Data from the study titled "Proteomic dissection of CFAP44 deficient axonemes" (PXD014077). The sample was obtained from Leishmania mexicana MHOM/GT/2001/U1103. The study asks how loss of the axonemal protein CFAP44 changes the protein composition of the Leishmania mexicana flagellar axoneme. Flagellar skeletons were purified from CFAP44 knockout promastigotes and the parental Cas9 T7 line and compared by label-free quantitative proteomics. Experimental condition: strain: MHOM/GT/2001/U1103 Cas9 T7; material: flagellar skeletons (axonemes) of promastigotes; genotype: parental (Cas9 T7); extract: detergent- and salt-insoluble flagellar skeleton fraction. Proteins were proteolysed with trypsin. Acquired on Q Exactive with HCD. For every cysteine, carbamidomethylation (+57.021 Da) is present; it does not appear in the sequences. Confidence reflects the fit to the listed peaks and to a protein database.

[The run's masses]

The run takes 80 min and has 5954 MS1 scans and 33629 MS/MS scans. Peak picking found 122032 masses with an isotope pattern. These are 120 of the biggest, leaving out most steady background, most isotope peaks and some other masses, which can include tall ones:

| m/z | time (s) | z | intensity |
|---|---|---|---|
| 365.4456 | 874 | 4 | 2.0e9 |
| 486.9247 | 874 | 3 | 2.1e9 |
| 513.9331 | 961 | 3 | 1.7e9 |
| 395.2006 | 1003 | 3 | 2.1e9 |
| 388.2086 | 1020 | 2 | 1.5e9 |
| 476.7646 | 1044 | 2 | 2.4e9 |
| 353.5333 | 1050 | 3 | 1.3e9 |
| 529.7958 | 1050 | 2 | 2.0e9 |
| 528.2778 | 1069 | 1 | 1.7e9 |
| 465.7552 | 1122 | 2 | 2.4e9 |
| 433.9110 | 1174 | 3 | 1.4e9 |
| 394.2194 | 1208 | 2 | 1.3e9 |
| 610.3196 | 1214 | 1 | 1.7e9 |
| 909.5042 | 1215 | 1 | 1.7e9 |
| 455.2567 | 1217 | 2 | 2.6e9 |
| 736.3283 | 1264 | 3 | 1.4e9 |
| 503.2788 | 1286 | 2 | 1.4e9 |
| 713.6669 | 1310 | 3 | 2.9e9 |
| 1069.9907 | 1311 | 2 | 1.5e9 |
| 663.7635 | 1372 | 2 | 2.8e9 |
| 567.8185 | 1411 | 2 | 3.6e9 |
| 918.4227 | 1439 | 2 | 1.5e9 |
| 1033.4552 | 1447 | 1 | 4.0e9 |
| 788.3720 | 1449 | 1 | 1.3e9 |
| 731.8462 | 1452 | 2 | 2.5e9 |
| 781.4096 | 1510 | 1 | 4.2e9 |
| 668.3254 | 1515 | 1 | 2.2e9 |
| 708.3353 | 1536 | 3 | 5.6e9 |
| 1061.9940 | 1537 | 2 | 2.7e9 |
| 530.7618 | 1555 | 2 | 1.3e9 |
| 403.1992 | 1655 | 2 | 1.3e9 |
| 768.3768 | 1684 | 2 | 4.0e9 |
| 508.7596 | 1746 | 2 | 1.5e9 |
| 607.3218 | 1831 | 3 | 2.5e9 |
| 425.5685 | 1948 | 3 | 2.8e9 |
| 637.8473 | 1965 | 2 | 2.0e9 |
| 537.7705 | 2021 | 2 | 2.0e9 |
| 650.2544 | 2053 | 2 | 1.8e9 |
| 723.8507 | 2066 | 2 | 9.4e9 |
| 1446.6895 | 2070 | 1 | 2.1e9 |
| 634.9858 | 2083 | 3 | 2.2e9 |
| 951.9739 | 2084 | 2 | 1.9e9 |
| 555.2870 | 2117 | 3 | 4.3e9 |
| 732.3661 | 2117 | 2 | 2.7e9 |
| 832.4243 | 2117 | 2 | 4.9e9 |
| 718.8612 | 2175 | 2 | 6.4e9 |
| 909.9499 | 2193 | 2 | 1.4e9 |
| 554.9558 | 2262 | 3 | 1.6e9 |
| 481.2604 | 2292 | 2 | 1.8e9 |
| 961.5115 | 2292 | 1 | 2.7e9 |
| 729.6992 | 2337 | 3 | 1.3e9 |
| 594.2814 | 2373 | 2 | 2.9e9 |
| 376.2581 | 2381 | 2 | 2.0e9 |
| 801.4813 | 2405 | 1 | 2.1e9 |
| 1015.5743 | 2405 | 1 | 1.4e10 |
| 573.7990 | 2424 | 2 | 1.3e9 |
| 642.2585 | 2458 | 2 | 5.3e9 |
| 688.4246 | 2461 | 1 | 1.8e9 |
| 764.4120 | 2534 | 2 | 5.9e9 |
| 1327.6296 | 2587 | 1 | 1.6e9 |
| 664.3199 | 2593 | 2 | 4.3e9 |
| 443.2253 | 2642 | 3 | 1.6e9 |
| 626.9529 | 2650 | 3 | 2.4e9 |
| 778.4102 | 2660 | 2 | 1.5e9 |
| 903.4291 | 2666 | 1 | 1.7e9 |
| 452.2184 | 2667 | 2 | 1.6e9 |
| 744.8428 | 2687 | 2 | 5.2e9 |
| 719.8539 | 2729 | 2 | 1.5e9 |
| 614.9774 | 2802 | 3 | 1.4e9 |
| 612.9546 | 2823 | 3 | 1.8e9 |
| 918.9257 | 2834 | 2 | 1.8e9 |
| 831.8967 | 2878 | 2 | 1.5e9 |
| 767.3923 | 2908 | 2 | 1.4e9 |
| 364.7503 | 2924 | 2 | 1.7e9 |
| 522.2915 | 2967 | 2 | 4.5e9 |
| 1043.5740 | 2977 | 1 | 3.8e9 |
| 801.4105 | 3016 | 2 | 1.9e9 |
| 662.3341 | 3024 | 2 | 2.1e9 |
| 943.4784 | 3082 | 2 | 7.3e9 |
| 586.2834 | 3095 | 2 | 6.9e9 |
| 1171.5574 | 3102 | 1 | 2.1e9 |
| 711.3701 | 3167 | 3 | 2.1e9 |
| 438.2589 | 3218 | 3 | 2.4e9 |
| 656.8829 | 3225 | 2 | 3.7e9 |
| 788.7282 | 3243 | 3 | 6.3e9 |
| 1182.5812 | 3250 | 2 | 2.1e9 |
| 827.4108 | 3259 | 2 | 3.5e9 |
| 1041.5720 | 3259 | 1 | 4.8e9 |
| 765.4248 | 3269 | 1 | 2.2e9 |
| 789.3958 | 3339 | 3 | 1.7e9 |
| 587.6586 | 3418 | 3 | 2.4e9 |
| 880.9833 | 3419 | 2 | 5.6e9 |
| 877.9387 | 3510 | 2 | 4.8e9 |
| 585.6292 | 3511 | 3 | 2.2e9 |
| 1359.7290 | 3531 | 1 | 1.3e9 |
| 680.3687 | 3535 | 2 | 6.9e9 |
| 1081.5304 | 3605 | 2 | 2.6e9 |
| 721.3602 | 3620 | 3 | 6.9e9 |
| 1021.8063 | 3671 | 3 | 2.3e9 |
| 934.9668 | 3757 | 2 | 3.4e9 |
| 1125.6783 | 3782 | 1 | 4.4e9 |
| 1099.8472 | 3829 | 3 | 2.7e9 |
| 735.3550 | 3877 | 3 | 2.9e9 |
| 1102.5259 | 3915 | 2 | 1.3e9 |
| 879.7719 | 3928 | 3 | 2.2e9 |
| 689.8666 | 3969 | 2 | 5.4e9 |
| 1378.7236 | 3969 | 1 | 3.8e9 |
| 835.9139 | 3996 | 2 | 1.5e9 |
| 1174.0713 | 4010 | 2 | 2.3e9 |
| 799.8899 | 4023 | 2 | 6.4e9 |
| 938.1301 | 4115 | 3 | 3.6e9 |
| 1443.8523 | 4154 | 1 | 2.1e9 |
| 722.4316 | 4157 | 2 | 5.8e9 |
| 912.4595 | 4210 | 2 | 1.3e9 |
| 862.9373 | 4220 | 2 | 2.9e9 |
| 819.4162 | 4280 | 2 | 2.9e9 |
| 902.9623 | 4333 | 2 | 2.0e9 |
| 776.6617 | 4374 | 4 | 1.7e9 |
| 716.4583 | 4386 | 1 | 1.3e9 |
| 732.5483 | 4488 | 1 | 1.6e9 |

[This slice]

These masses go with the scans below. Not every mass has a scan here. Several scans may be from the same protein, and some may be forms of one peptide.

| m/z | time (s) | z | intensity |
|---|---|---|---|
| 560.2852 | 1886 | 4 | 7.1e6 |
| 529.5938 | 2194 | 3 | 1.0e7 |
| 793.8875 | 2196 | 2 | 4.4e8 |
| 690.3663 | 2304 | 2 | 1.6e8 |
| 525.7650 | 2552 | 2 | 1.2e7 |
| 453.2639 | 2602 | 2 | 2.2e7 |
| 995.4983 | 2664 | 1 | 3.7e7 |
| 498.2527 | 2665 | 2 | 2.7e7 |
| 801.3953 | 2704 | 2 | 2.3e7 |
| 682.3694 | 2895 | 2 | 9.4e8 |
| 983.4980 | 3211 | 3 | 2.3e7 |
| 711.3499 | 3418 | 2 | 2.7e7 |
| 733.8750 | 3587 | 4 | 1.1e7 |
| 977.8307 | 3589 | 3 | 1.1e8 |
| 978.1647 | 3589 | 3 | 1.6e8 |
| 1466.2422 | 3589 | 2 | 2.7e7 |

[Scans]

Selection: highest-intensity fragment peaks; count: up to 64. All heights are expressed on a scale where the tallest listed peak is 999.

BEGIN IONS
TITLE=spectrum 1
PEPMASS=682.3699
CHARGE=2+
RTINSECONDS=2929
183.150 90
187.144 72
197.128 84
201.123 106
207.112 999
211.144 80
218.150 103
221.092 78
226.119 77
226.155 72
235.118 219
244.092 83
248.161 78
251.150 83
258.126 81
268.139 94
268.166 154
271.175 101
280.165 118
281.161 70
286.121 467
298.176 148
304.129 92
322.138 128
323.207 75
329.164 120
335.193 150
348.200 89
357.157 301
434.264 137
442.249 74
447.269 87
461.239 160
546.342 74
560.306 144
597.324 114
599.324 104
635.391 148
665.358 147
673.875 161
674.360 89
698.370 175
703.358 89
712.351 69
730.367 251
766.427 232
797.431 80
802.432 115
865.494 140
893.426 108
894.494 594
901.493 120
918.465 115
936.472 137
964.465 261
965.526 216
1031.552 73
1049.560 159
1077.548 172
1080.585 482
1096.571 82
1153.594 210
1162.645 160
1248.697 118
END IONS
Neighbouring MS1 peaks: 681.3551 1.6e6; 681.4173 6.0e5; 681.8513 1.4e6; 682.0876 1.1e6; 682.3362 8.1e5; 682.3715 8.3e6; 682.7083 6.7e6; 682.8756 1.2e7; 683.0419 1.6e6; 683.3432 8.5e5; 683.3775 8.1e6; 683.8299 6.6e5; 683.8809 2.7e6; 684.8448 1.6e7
Leading candidate: LPGMAPVTYVSTK (prob. 0.99)
Annotated peaks: a2 183.150; b2 211.144; y2 248.161; b3 268.166; internal PVT-H2O 280.165; internal PGM 286.121; internal PVT 298.176; y3 335.193; internal PGMA 357.157; y4 434.264; internal PVTY 461.239; internal PVTYV 560.306; y5 597.324; y6 698.370; y8 894.494; y9 965.526; y10 1096.571; y11 1153.594

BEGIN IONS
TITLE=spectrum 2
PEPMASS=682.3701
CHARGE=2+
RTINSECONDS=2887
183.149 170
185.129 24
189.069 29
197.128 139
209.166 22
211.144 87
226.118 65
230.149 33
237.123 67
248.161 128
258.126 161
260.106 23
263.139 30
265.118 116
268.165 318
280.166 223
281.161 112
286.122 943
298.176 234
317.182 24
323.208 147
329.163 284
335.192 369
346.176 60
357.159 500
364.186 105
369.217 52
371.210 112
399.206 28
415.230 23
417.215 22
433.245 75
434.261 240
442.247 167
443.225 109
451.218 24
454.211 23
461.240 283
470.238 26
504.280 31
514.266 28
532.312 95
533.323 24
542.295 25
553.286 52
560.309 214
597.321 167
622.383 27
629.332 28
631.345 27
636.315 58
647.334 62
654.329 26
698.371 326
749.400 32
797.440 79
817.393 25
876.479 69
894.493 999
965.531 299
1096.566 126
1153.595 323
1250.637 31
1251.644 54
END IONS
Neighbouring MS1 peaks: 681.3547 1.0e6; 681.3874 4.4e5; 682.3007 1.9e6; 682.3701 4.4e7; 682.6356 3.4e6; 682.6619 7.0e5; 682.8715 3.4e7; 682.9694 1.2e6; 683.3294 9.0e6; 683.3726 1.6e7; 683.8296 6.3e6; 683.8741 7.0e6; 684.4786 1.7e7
Same precursor as scan 1. The peaks in common include that scan's y3, y4, y5, y6, y8, y9, y10 and y11.
Leading candidate: LPGMAPVTYVSTK (prob. 0.99)
Annotated peaks: a2 183.149; internal GM 189.069; internal PV 197.128; b2 211.144; y2-H2O 230.149; internal TY-CO 237.123; y2 248.161; internal GMA 260.106; internal YV 263.139; internal TY 265.118; b3 268.165; internal PVT-H2O 280.166; internal PGM 286.122; internal PVT 298.176; y3-H2O 317.182; y3 335.192; internal VTY-H2O 346.176; internal PGMA 357.159; internal VTY 364.186; a4 371.210; b4 399.206; y4 434.261; a5 442.247; internal TYVS 451.218; internal PGMAP 454.211; internal PVTY 461.240; b5 470.238; internal PVTYV 560.309; y5 597.321; internal PVTYVS 647.334; y6 698.371; b8-H2O 749.400; y7 797.440; y8-H2O 876.479; y8 894.493; y9 965.531; y10 1096.566; y11 1153.595; y12 1250.637

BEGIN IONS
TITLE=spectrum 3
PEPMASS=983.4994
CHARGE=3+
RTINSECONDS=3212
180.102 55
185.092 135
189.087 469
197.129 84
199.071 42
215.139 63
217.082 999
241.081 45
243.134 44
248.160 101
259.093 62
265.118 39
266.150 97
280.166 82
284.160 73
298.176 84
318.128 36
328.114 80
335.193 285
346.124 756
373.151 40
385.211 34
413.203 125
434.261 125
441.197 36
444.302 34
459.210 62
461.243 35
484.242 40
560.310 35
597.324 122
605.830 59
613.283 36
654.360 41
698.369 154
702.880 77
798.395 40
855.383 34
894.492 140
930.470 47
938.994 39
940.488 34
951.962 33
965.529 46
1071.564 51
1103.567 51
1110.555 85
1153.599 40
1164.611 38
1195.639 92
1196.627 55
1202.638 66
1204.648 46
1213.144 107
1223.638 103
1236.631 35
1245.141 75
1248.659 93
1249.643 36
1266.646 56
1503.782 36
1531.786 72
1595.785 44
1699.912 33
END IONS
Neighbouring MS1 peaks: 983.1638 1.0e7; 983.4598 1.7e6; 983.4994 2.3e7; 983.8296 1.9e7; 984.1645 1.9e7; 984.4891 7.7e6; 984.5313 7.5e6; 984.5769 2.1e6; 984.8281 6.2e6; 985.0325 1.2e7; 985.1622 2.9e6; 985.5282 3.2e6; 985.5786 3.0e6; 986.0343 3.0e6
Leading candidate: SEELPSVEAENQVRLPGM(+15.99)APVTYVSTK as its M+1 isotope (prob. 0.90); SEELPSVEAENQVRLP(+15.99)GMAPVTYVSTK as its M+1 isotope (prob. 0.05)
Too few site-determining ions to place the modification firmly.
Annotated peaks, assuming the first: internal PS 185.092; a2 189.087; internal PV 197.129; b2-H2O 199.071; internal EL-CO 215.139; b2 217.082; internal EE-H2O 241.081; internal EL 243.134; y2 248.160; internal EE 259.093; internal TY 265.118; internal PSV-H2O 266.150; internal LPS-H2O 280.166; internal PSV 284.160; internal LPS 298.176; a3 318.128; b3-H2O 328.114; y3 335.193; b3 346.124; internal PSVE 413.203; y4 434.261; b4-H2O 441.197; b4 459.210; internal PVTY 461.243; internal PSVEA 484.242; internal PVTYV 560.310; y5 597.324; internal PSVEAE 613.283; y6 698.369; y8 894.492; y17++ 938.994; y9 965.529; y20-CH4SO++ 1071.564; y20++ 1103.567; y12-CH4SO 1202.638; y23-CH4SO++ 1213.144; y23-NH3++ 1236.631; y23++ 1245.141; y12 1266.646

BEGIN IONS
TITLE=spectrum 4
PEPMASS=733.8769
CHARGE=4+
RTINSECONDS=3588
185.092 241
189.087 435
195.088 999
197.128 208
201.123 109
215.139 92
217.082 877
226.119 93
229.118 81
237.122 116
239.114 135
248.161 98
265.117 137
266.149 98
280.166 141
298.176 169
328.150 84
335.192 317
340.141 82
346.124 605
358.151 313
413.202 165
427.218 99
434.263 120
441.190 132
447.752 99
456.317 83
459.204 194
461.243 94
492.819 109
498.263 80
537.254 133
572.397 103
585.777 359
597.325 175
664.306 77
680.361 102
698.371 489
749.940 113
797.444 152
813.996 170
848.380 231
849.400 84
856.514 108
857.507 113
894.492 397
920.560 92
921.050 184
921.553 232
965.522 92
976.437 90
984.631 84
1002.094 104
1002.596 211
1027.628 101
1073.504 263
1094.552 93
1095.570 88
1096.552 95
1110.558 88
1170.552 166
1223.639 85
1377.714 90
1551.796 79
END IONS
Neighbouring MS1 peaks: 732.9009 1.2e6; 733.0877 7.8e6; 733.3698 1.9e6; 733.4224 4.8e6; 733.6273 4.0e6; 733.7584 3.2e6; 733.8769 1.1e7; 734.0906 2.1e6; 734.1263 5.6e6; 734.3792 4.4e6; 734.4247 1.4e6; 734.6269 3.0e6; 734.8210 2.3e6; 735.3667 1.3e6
Leading candidate: SEELPSVEAENQVRLPGMAPVTYVSTK as its M+1 isotope (prob. 0.98)
Annotated peaks: a2 189.087; b2 217.082; y2 248.161; internal LPS-H2O 280.166; internal LPS 298.176; y3 335.192; b3 346.124; internal PSVE 413.202; internal ELPS 427.218; y4 434.263; b4-H2O 441.190; y8++ 447.752; b4 459.204; y5 597.325; y6-H2O 680.361; y6 698.371; y7 797.444; y8 894.492; y9 965.522; y20++ 1095.570; y10 1096.552

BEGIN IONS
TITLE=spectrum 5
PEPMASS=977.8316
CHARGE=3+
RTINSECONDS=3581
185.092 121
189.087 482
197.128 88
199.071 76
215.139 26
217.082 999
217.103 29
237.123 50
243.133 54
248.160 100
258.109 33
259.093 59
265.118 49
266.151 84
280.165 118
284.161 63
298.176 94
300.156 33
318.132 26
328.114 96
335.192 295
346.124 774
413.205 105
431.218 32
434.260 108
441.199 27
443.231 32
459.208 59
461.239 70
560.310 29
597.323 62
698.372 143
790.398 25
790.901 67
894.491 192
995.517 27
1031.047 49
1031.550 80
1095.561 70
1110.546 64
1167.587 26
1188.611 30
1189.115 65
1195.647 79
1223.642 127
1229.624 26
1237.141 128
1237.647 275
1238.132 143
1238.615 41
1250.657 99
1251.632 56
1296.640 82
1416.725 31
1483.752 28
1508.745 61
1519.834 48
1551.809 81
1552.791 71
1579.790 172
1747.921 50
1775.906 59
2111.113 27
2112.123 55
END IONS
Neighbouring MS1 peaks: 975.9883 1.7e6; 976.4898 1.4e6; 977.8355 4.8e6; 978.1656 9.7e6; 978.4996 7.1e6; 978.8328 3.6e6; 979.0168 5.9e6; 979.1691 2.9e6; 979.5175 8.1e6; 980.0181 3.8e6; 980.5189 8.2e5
Compared with scan 2, this peptide measures about 1567.75 Da heavier. The peaks in common include scan 2's y2, y3, y4, y5, y6 and y8.
Leading candidate: SEELPSVEAENQVRLPGMAPVTYVSTK (prob. 0.99)
Annotated peaks: internal PS 185.092; a2 189.087; internal PV 197.128; b2-H2O 199.071; internal EL-CO 215.139; b2 217.082; internal TY-CO 237.123; internal EL 243.133; y2 248.160; internal EE 259.093; internal TY 265.118; internal PSV-H2O 266.151; internal LPS-H2O 280.165; internal PSV 284.161; internal LPS 298.176; internal VEA 300.156; a3 318.132; b3-H2O 328.114; y3 335.192; b3 346.124; internal PSVE 413.205; y4 434.260; b4-H2O 441.199; b4 459.208; internal PVTY 461.239; internal PVTYV 560.310; y5 597.323; y6 698.372; y8 894.491; y18++ 995.517; y19++ 1031.047; y19++ iso1 1031.550; y20++ 1095.561; y22++ 1188.611; y22++ iso1 1189.115; y23++ 1237.141; y23++ iso1 1237.647; y14 1519.834

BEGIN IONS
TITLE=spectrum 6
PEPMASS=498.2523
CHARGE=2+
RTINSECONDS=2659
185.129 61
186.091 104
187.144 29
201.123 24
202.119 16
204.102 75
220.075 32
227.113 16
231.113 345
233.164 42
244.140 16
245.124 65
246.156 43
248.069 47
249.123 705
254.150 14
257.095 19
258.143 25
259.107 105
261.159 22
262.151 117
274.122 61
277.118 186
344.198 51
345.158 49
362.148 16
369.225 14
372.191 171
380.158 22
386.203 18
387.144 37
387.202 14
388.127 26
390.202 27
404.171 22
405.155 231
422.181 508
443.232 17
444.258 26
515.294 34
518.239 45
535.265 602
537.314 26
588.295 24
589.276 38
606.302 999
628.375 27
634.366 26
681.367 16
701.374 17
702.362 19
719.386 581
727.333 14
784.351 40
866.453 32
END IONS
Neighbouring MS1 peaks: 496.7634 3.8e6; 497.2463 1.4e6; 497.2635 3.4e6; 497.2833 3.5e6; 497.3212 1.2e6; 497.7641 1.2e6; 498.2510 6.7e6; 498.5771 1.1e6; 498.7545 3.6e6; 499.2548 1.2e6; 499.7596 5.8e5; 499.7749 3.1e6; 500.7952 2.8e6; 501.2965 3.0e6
Leading candidate: EFLAICSR (prob. 0.99)
Annotated peaks: internal LA 185.129; internal CS-CO 220.075; internal FL-CO 233.164; y2-H2O 244.140; y2-NH3 245.124; internal CS 248.069; a2 249.123; b2-H2O 259.107; internal FL 261.159; y2 262.151; internal IC 274.122; b2 277.118; internal AIC 345.158; b3-H2O 372.191; b3 390.202; y3-H2O 404.171; y3-NH3 405.155; y3 422.181; b4-H2O 443.232; y4-NH3 518.239; y4 535.265; y5-H2O 588.295; y5-NH3 589.276; y5 606.302; y6-H2O 701.374; y6-NH3 702.362; y6 719.386; y7 866.453

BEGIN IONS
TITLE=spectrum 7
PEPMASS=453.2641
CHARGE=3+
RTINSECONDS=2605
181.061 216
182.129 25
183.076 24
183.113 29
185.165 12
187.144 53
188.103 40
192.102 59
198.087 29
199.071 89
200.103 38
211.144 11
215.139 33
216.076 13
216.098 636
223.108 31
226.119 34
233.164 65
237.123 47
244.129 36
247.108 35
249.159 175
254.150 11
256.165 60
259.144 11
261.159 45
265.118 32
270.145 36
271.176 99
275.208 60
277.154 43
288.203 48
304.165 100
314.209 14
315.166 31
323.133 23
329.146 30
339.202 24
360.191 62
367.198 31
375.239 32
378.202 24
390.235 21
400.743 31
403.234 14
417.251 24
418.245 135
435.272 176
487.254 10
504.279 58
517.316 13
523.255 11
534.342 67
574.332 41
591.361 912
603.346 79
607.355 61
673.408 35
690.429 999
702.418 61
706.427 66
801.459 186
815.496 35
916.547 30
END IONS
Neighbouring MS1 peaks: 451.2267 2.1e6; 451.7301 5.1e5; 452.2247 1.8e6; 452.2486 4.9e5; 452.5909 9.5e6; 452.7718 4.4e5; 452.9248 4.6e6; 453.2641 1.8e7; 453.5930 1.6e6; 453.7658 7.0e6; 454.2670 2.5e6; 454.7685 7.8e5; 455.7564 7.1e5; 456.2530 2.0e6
Leading candidate: YLYTLVVNDKK as its M+2 isotope (prob. 0.90)
Annotated peaks: y4-NH3++ 244.129; a2 249.159; b2-H2O 259.144; y2 275.208; b2 277.154; y3 390.235; y4-NH3 487.254; y4 504.279; b4-H2O 523.255; y5 603.346; y6 702.418; y7 815.496; y8 916.547

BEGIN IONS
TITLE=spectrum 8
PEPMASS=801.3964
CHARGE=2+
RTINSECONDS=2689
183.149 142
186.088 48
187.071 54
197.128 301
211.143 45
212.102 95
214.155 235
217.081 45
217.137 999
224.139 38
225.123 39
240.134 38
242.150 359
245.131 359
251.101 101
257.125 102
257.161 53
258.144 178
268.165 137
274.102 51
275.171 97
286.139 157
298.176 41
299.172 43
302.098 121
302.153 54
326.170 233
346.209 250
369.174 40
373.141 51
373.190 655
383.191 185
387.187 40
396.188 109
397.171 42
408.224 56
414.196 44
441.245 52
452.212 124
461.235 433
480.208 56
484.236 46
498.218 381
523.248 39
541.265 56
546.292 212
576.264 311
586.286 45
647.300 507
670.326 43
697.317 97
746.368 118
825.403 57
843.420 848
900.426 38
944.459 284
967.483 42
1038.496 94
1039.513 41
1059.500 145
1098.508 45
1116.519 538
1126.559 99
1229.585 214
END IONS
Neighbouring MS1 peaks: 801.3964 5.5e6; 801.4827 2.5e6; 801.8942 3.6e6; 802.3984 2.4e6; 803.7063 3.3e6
Leading candidate: MLQLGDTPVADDAQK (prob. 0.99)
Annotated peaks: internal AD 187.071; internal PV 197.128; internal LQ-CO 214.155; internal DT 217.081; a2 217.137; internal LQ 242.150; b2 245.131; y2-H2O 257.161; y2-NH3 258.144; internal PVA 268.165; internal GDT 274.102; y2 275.171; internal LGD 286.139; internal TPV 298.176; internal QLG 299.172; internal ADD 302.098; y3 346.209; b3 373.190; internal PVAD 383.191; internal LGDT 387.187; internal QLGD 414.196; y4 461.235; internal PVADD 498.218; y5 576.264; y6 647.300; y13-H2O++ 670.326; y7 746.368; y8-H2O 825.403; y8 843.420; y9 944.459; y10 1059.500; y11-H2O 1098.508; y11 1116.519

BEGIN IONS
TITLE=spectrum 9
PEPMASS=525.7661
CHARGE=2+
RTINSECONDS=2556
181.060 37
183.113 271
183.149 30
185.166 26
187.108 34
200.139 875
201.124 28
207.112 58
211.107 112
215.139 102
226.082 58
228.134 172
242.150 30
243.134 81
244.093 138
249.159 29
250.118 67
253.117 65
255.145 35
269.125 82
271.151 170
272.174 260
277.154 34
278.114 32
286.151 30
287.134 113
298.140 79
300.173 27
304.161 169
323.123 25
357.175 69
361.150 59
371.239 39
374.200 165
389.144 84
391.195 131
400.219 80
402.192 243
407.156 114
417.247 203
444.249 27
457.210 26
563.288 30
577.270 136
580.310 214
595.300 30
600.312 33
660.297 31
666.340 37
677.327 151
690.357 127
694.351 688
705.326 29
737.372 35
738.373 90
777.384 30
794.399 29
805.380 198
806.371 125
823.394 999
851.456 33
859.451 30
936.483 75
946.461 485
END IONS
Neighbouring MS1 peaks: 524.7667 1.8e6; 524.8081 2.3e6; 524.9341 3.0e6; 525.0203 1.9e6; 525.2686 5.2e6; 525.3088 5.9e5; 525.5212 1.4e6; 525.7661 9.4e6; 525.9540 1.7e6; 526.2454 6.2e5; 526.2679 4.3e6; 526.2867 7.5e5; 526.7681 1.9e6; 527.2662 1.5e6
Leading candidate: NLENYLER (prob. 0.99)
Annotated peaks: a2 200.139; b2-NH3 211.107; internal LE-CO 215.139; internal EN-H2O 226.082; b2 228.134; internal LE 243.134; internal EN 244.093; internal YL-CO 249.159; internal NY-CO 250.118; internal YL 277.154; internal NY 278.114; y2-H2O 286.151; y2-NH3 287.134; y2 304.161; b3 357.175; internal ENY-H2O 389.144; internal NYL 391.195; y3-NH3 400.219; internal ENY 407.156; y3 417.247; y4-NH3 563.288; y4 580.310; y5-NH3 677.327; y5 694.351; y6-H2O 805.380; y6-NH3 806.371; y6 823.394; y7 936.483

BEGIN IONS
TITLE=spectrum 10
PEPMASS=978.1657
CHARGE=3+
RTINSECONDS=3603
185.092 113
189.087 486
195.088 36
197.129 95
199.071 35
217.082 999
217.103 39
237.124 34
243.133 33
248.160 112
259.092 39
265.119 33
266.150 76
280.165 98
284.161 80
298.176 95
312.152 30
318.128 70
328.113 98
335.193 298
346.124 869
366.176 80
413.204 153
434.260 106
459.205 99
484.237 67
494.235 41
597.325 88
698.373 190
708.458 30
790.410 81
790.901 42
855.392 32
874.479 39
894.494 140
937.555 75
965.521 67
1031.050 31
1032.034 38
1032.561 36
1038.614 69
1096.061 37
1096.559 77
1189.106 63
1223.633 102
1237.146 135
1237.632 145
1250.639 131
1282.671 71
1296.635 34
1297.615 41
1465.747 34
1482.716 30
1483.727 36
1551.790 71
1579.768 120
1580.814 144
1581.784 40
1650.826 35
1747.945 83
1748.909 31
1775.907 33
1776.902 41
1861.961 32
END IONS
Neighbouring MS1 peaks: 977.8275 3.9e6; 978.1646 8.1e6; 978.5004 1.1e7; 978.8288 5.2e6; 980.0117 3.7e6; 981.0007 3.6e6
Relative to scan 5, this peptide measures about 1.00 Da heavier. The peaks in common include scan 5's b3, b4, y2, y3, y4, y5, y6 and y8. Shifted by that mass, divided by the ion's charge: that scan's y20++ to 1096.061, y22++ to 1189.106, y23++ to 1237.632.
Leading candidate: SEELPSVEAENQ(+0.98)VRLPGMAPVTYVSTK (prob. 0.65); SEELPSVEAEN(+0.98)QVRLPGMAPVTYVSTK (prob. 0.20); SEELPSVEAENQVRLPGMAPVTYVSTK as its M+1 isotope (prob. 0.10)
Annotated peaks, assuming the first: internal PS 185.092; a2 189.087; internal PV 197.129; b2-H2O 199.071; b2 217.082; internal TY-CO 237.124; internal EL 243.133; y2 248.160; internal EE 259.092; internal TY 265.119; internal PSV-H2O 266.150; internal LPS-H2O 280.165; internal PSV 284.161; internal LPS 298.176; a3 318.128; b3-H2O 328.113; y3 335.193; b3 346.124; internal PSVE 413.204; y4 434.260; b4 459.205; internal PSVEA 484.237; y5 597.325; y6 698.373; y16++ 874.479; y8 894.494; y9 965.521; y20++ 1096.061; y10 1096.559; y22++ 1189.106; y23++ 1237.632; y12 1250.639; y16 1747.945; y17 1861.961

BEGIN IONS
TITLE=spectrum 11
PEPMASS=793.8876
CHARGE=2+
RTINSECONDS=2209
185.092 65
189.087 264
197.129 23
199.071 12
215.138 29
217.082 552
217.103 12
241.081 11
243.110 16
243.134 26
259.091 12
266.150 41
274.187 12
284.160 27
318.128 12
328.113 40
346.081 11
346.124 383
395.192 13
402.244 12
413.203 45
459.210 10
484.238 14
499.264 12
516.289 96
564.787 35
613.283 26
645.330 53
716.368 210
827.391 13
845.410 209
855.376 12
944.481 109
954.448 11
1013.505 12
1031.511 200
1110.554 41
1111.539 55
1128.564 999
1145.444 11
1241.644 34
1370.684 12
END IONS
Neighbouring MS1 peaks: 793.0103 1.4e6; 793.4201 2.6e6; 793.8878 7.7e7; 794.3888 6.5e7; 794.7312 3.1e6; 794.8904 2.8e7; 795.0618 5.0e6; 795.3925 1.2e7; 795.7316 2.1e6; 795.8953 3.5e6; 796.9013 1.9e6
Compared with scan 5, this peptide measures about 1344.71 Da lighter. Recurring here: scan 5's b2, b3 and b4. Shifted by that mass, divided by the ion's charge: that scan's y23++ to 564.787 (y10++ here).
Leading candidate: SEELPSVEAENQVR (prob. 0.99)
Annotated peaks: internal PS 185.092; a2 189.087; b2-H2O 199.071; internal EL-CO 215.138; b2 217.082; internal EE-H2O 241.081; internal NQ 243.110; internal EL 243.134; internal EE 259.091; internal PSV-H2O 266.150; y2 274.187; internal PSV 284.160; a3 318.128; b3-H2O 328.113; b3 346.124; y3 402.244; internal PSVE 413.203; b4 459.210; internal PSVEA 484.238; y4-NH3 499.264; y4 516.289; y10++ 564.787; internal PSVEAE 613.283; y5 645.330; y6 716.368; y7 845.410; y8 944.481; y9-H2O 1013.505; y9 1031.511; y10-H2O 1110.554; y10-NH3 1111.539; y10 1128.564; y11 1241.644; y12 1370.684

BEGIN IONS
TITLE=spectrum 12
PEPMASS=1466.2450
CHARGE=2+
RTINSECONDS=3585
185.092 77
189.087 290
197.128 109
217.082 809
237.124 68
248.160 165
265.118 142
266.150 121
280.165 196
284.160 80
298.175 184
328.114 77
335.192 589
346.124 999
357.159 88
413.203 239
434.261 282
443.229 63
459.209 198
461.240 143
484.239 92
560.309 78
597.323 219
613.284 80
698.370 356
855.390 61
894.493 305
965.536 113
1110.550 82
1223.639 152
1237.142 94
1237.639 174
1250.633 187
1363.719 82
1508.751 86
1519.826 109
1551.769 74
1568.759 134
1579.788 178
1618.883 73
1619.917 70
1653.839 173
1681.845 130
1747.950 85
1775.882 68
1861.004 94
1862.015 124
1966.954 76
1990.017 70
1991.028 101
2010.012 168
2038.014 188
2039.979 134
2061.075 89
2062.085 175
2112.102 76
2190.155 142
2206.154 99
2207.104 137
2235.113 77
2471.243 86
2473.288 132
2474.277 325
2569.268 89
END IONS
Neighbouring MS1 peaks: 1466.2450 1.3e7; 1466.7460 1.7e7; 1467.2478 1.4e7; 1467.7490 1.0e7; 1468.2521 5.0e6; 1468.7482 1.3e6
Same neutral mass as scan 5, in a different charge state and at about the same time. Recurring here: scan 5's y2, y3, y4, y5, y6, y8, y14 and y23++.
Leading candidate: SEELPSVEAENQVRLPGMAPVTYVSTK (prob. 0.99)
Annotated peaks: internal PS 185.092; a2 189.087; internal PV 197.128; b2 217.082; internal TY-CO 237.124; y2 248.160; internal TY 265.118; internal PSV-H2O 266.150; internal LPS-H2O 280.165; internal PSV 284.160; internal LPS 298.175; b3-H2O 328.114; y3 335.192; b3 346.124; internal PGMA 357.159; internal PSVE 413.203; y4 434.261; b4 459.209; internal PVTY 461.240; internal PSVEA 484.239; internal PVTYV 560.309; y5 597.323; internal PSVEAE 613.284; y6 698.370; y8 894.493; y9 965.536; y23++ 1237.142; y23++ iso1 1237.639; y12 1250.633; y13 1363.719; y14 1519.826; b14 1568.759; y15 1618.883; a15 1653.839; b15 1681.845; y17 1861.004; y17 iso1 1862.015; b18 1966.954; y18 1990.017; y18 iso1 1991.028; b19 2038.014; y19 2061.075; y19 iso1 2062.085; y20 2190.155; y23 2473.288; y23 iso1 2474.277

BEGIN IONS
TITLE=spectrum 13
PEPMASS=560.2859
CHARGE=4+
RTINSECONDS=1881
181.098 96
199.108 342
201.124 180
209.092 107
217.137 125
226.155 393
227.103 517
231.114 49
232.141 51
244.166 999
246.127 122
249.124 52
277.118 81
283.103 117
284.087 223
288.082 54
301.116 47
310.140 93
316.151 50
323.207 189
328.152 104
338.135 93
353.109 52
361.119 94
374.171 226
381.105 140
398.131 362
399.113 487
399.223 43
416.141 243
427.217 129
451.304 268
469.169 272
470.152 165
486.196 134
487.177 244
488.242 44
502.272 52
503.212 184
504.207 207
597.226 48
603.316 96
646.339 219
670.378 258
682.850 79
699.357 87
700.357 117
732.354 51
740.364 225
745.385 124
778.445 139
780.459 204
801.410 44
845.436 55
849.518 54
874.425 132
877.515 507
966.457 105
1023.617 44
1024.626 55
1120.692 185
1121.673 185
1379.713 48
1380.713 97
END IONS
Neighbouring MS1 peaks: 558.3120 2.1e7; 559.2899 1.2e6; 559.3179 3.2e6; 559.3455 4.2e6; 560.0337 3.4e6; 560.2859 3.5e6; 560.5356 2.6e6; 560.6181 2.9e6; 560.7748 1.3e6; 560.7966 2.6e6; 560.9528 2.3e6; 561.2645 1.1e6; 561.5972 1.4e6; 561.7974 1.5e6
Leading candidate: QGDDAQPEFEPPKKPTEVPK as its M+1 isotope (prob. 0.90)
Annotated peaks: internal PT-H2O 181.098; internal PT 199.108; internal PE-H2O 209.092; y2-H2O 226.155; internal PE 227.103; y2 244.166; internal EF-CO 249.124; internal EF 277.118; b3-H2O 283.103; b3-NH3 284.087; internal GDD 288.082; b3 301.116; internal PTE-H2O 310.140; internal PPK 323.207; internal PTE 328.152; internal PEF 374.171; b4-H2O 398.131; b4-NH3 399.113; b4 416.141; internal PTEV 427.217; internal PPKK 451.304; b5-H2O 469.169; b5-NH3 470.152; b5 487.177; internal PEFE 503.212; b6-H2O 597.226; y17+++ 646.339; y6 670.378; y7-H2O 780.459; b16-H2O++ 874.425; y9 1023.617; y9 iso1 1024.626

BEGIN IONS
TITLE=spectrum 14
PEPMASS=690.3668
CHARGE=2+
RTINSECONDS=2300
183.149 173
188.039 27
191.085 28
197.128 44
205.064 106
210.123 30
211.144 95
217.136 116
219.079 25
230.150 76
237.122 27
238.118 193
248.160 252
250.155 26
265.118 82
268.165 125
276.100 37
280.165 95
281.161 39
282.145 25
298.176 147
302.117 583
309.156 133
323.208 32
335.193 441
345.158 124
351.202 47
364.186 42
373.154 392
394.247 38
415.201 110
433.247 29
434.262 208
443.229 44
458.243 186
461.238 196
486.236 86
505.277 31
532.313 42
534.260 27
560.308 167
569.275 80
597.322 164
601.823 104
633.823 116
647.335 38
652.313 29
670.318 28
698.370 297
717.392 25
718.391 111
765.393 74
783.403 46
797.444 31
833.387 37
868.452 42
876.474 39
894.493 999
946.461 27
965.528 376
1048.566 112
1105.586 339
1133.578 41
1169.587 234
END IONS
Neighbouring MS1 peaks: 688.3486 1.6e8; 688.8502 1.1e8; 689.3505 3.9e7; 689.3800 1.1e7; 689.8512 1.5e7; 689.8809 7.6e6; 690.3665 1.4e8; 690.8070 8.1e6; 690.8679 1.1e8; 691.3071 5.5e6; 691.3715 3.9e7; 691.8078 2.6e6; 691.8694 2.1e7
Against scan 2, the neutral mass is about 15.99 Da heavier. Recurring here: scan 2's y2, y3, y4, y5, y6, y7, y8 and y9. Moved by the same mass: that scan's b4 to 415.201, b5 to 486.236, y11 to 1169.587.
Leading candidate: LPGM(+15.99)APVTYVSTK (prob. 0.99)
Annotated peaks: a2 183.149; internal M(+15.99)A-CO 191.085; internal PV 197.128; internal GM(+15.99) 205.064; b2 211.144; internal M(+15.99)A 219.079; y2-H2O 230.150; internal TY-CO 237.122; y2 248.160; b3-H2O 250.155; internal TY 265.118; b3 268.165; internal GM(+15.99)A 276.100; internal PVT-H2O 280.165; internal PVT 298.176; internal PGM(+15.99) 302.117; y3 335.193; b4-CH4SO 351.202; internal VTY 364.186; internal PGM(+15.99)A 373.154; b4 415.201; y4 434.262; a5 458.243; internal PVTY 461.238; b5 486.236; internal PVTYV 560.308; internal PGM(+15.99)APV 569.275; y5 597.322; y12-CH4SO++ 601.823; y12++ 633.823; internal PVTYVS 647.335; y6 698.370; b8-H2O 765.393; b8 783.403; y7 797.444; y8-H2O 876.474; y8 894.493; b9 946.461; y9 965.528; y10-CH4SO 1048.566; y11-CH4SO 1105.586; y11 1169.587

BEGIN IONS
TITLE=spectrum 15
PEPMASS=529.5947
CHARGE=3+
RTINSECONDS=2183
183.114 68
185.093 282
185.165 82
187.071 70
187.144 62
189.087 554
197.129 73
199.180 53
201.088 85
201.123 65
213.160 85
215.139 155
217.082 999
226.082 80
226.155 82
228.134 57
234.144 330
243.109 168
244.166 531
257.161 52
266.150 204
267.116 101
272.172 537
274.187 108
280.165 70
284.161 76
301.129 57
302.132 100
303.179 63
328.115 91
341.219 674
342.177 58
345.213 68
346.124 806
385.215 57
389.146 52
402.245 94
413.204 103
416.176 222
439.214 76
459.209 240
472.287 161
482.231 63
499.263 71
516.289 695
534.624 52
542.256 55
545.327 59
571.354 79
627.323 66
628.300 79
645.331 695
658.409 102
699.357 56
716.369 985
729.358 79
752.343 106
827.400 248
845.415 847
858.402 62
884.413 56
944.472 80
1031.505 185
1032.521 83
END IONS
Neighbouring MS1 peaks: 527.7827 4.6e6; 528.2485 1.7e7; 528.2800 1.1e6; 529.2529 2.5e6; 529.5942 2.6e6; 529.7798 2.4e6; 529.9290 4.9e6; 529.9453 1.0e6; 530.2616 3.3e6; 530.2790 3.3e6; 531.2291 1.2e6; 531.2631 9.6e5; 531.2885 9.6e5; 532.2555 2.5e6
The same neutral mass as scan 11, in a different charge state and at about the same time. Shared peaks include that scan's y2, y3, y4, y5, y6, y7, y8 and y9.
Leading candidate: SEELPSVEAENQVR (prob. 0.99)
Annotated peaks: internal PS 185.093; a2 189.087; internal EA 201.088; b2 217.082; internal QV 228.134; internal NQ 243.109; y2-NH3 257.161; internal PSV-H2O 266.150; y2 274.187; internal PSV 284.161; b3-H2O 328.115; internal NQV 342.177; b3 346.124; y3-NH3 385.215; y3 402.245; internal PSVE 413.204; b4 459.209; y4-NH3 499.263; y4 516.289; y5-H2O 627.323; y5-NH3 628.300; y5 645.331; y6 716.369; y7-H2O 827.400; y7 845.415; y8 944.472; y9 1031.505

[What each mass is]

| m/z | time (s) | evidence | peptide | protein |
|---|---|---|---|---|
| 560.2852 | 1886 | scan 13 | QGDDAQPEFEPPKKPTEVPK as its M+1 isotope | Enoyl-CoA delta isomerase 1, mitochondrial (E9B226) |
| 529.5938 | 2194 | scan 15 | SEELPSVEAENQVR | Calpain catalytic domain-containing protein (E8NHG6) |
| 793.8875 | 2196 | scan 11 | SEELPSVEAENQVR | Calpain catalytic domain-containing protein (E8NHG6) |
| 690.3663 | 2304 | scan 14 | LPGM(+15.99)APVTYVSTK | Calpain catalytic domain-containing protein (E8NHG6) |
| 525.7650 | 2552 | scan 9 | NLENYLER | Enoyl-CoA delta isomerase 1, mitochondrial (E9B226) |
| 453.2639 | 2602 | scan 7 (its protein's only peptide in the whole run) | YLYTLVVNDKK as its M+2 isotope | Large ribosomal subunit protein eL38 (E9AJR0) (rests on one peptide) |
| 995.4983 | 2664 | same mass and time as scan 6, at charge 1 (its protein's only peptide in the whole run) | EFLAICSR | Large ribosomal subunit protein eL38 (E9AJR0) (rests on one peptide) |
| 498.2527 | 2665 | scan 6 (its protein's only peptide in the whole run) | EFLAICSR | Large ribosomal subunit protein eL38 (E9AJR0) (rests on one peptide) |
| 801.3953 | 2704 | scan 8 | MLQLGDTPVADDAQK | Enoyl-CoA delta isomerase 1, mitochondrial (E9B226) |
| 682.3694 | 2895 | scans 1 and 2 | LPGMAPVTYVSTK | Calpain catalytic domain-containing protein (E8NHG6) |
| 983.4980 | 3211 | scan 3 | SEELPSVEAENQVRLPGM(+15.99)APVTYVSTK as its M+1 isotope (site uncertain) | Calpain catalytic domain-containing protein (E8NHG6) |
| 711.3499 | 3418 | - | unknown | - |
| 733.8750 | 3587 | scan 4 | SEELPSVEAENQVRLPGMAPVTYVSTK as its M+1 isotope | Calpain catalytic domain-containing protein (E8NHG6) |
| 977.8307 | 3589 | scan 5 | SEELPSVEAENQVRLPGMAPVTYVSTK | Calpain catalytic domain-containing protein (E8NHG6) |
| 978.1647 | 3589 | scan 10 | SEELPSVEAENQ(+0.98)VRLPGMAPVTYVSTK (modification uncertain) | Calpain catalytic domain-containing protein (E8NHG6) |
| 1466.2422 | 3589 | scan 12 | SEELPSVEAENQVRLPGMAPVTYVSTK | Calpain catalytic domain-containing protein (E8NHG6) |

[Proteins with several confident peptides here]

- Scans 1, 2, 3, 4, 5, 10, 11, 12, 14 and 15: 3 peptides of Calpain catalytic domain-containing protein (LmxM_30_0440_1, E8NHG6). These scans cover residues 696-722 of its 724 residues.
- Scans 6 and 7: 2 peptides of Large ribosomal subunit protein eL38 (LMXM_03_0250, E9AJR0). These scans cover residues 10-17 and 41-51 of its 83 residues.
- Scans 8, 9 and 13: 3 peptides of Enoyl-CoA delta isomerase 1, mitochondrial (LMXM_30_2250, E9B226). These scans cover residues 55-74, 241-255 and 328-335 of its 342 residues.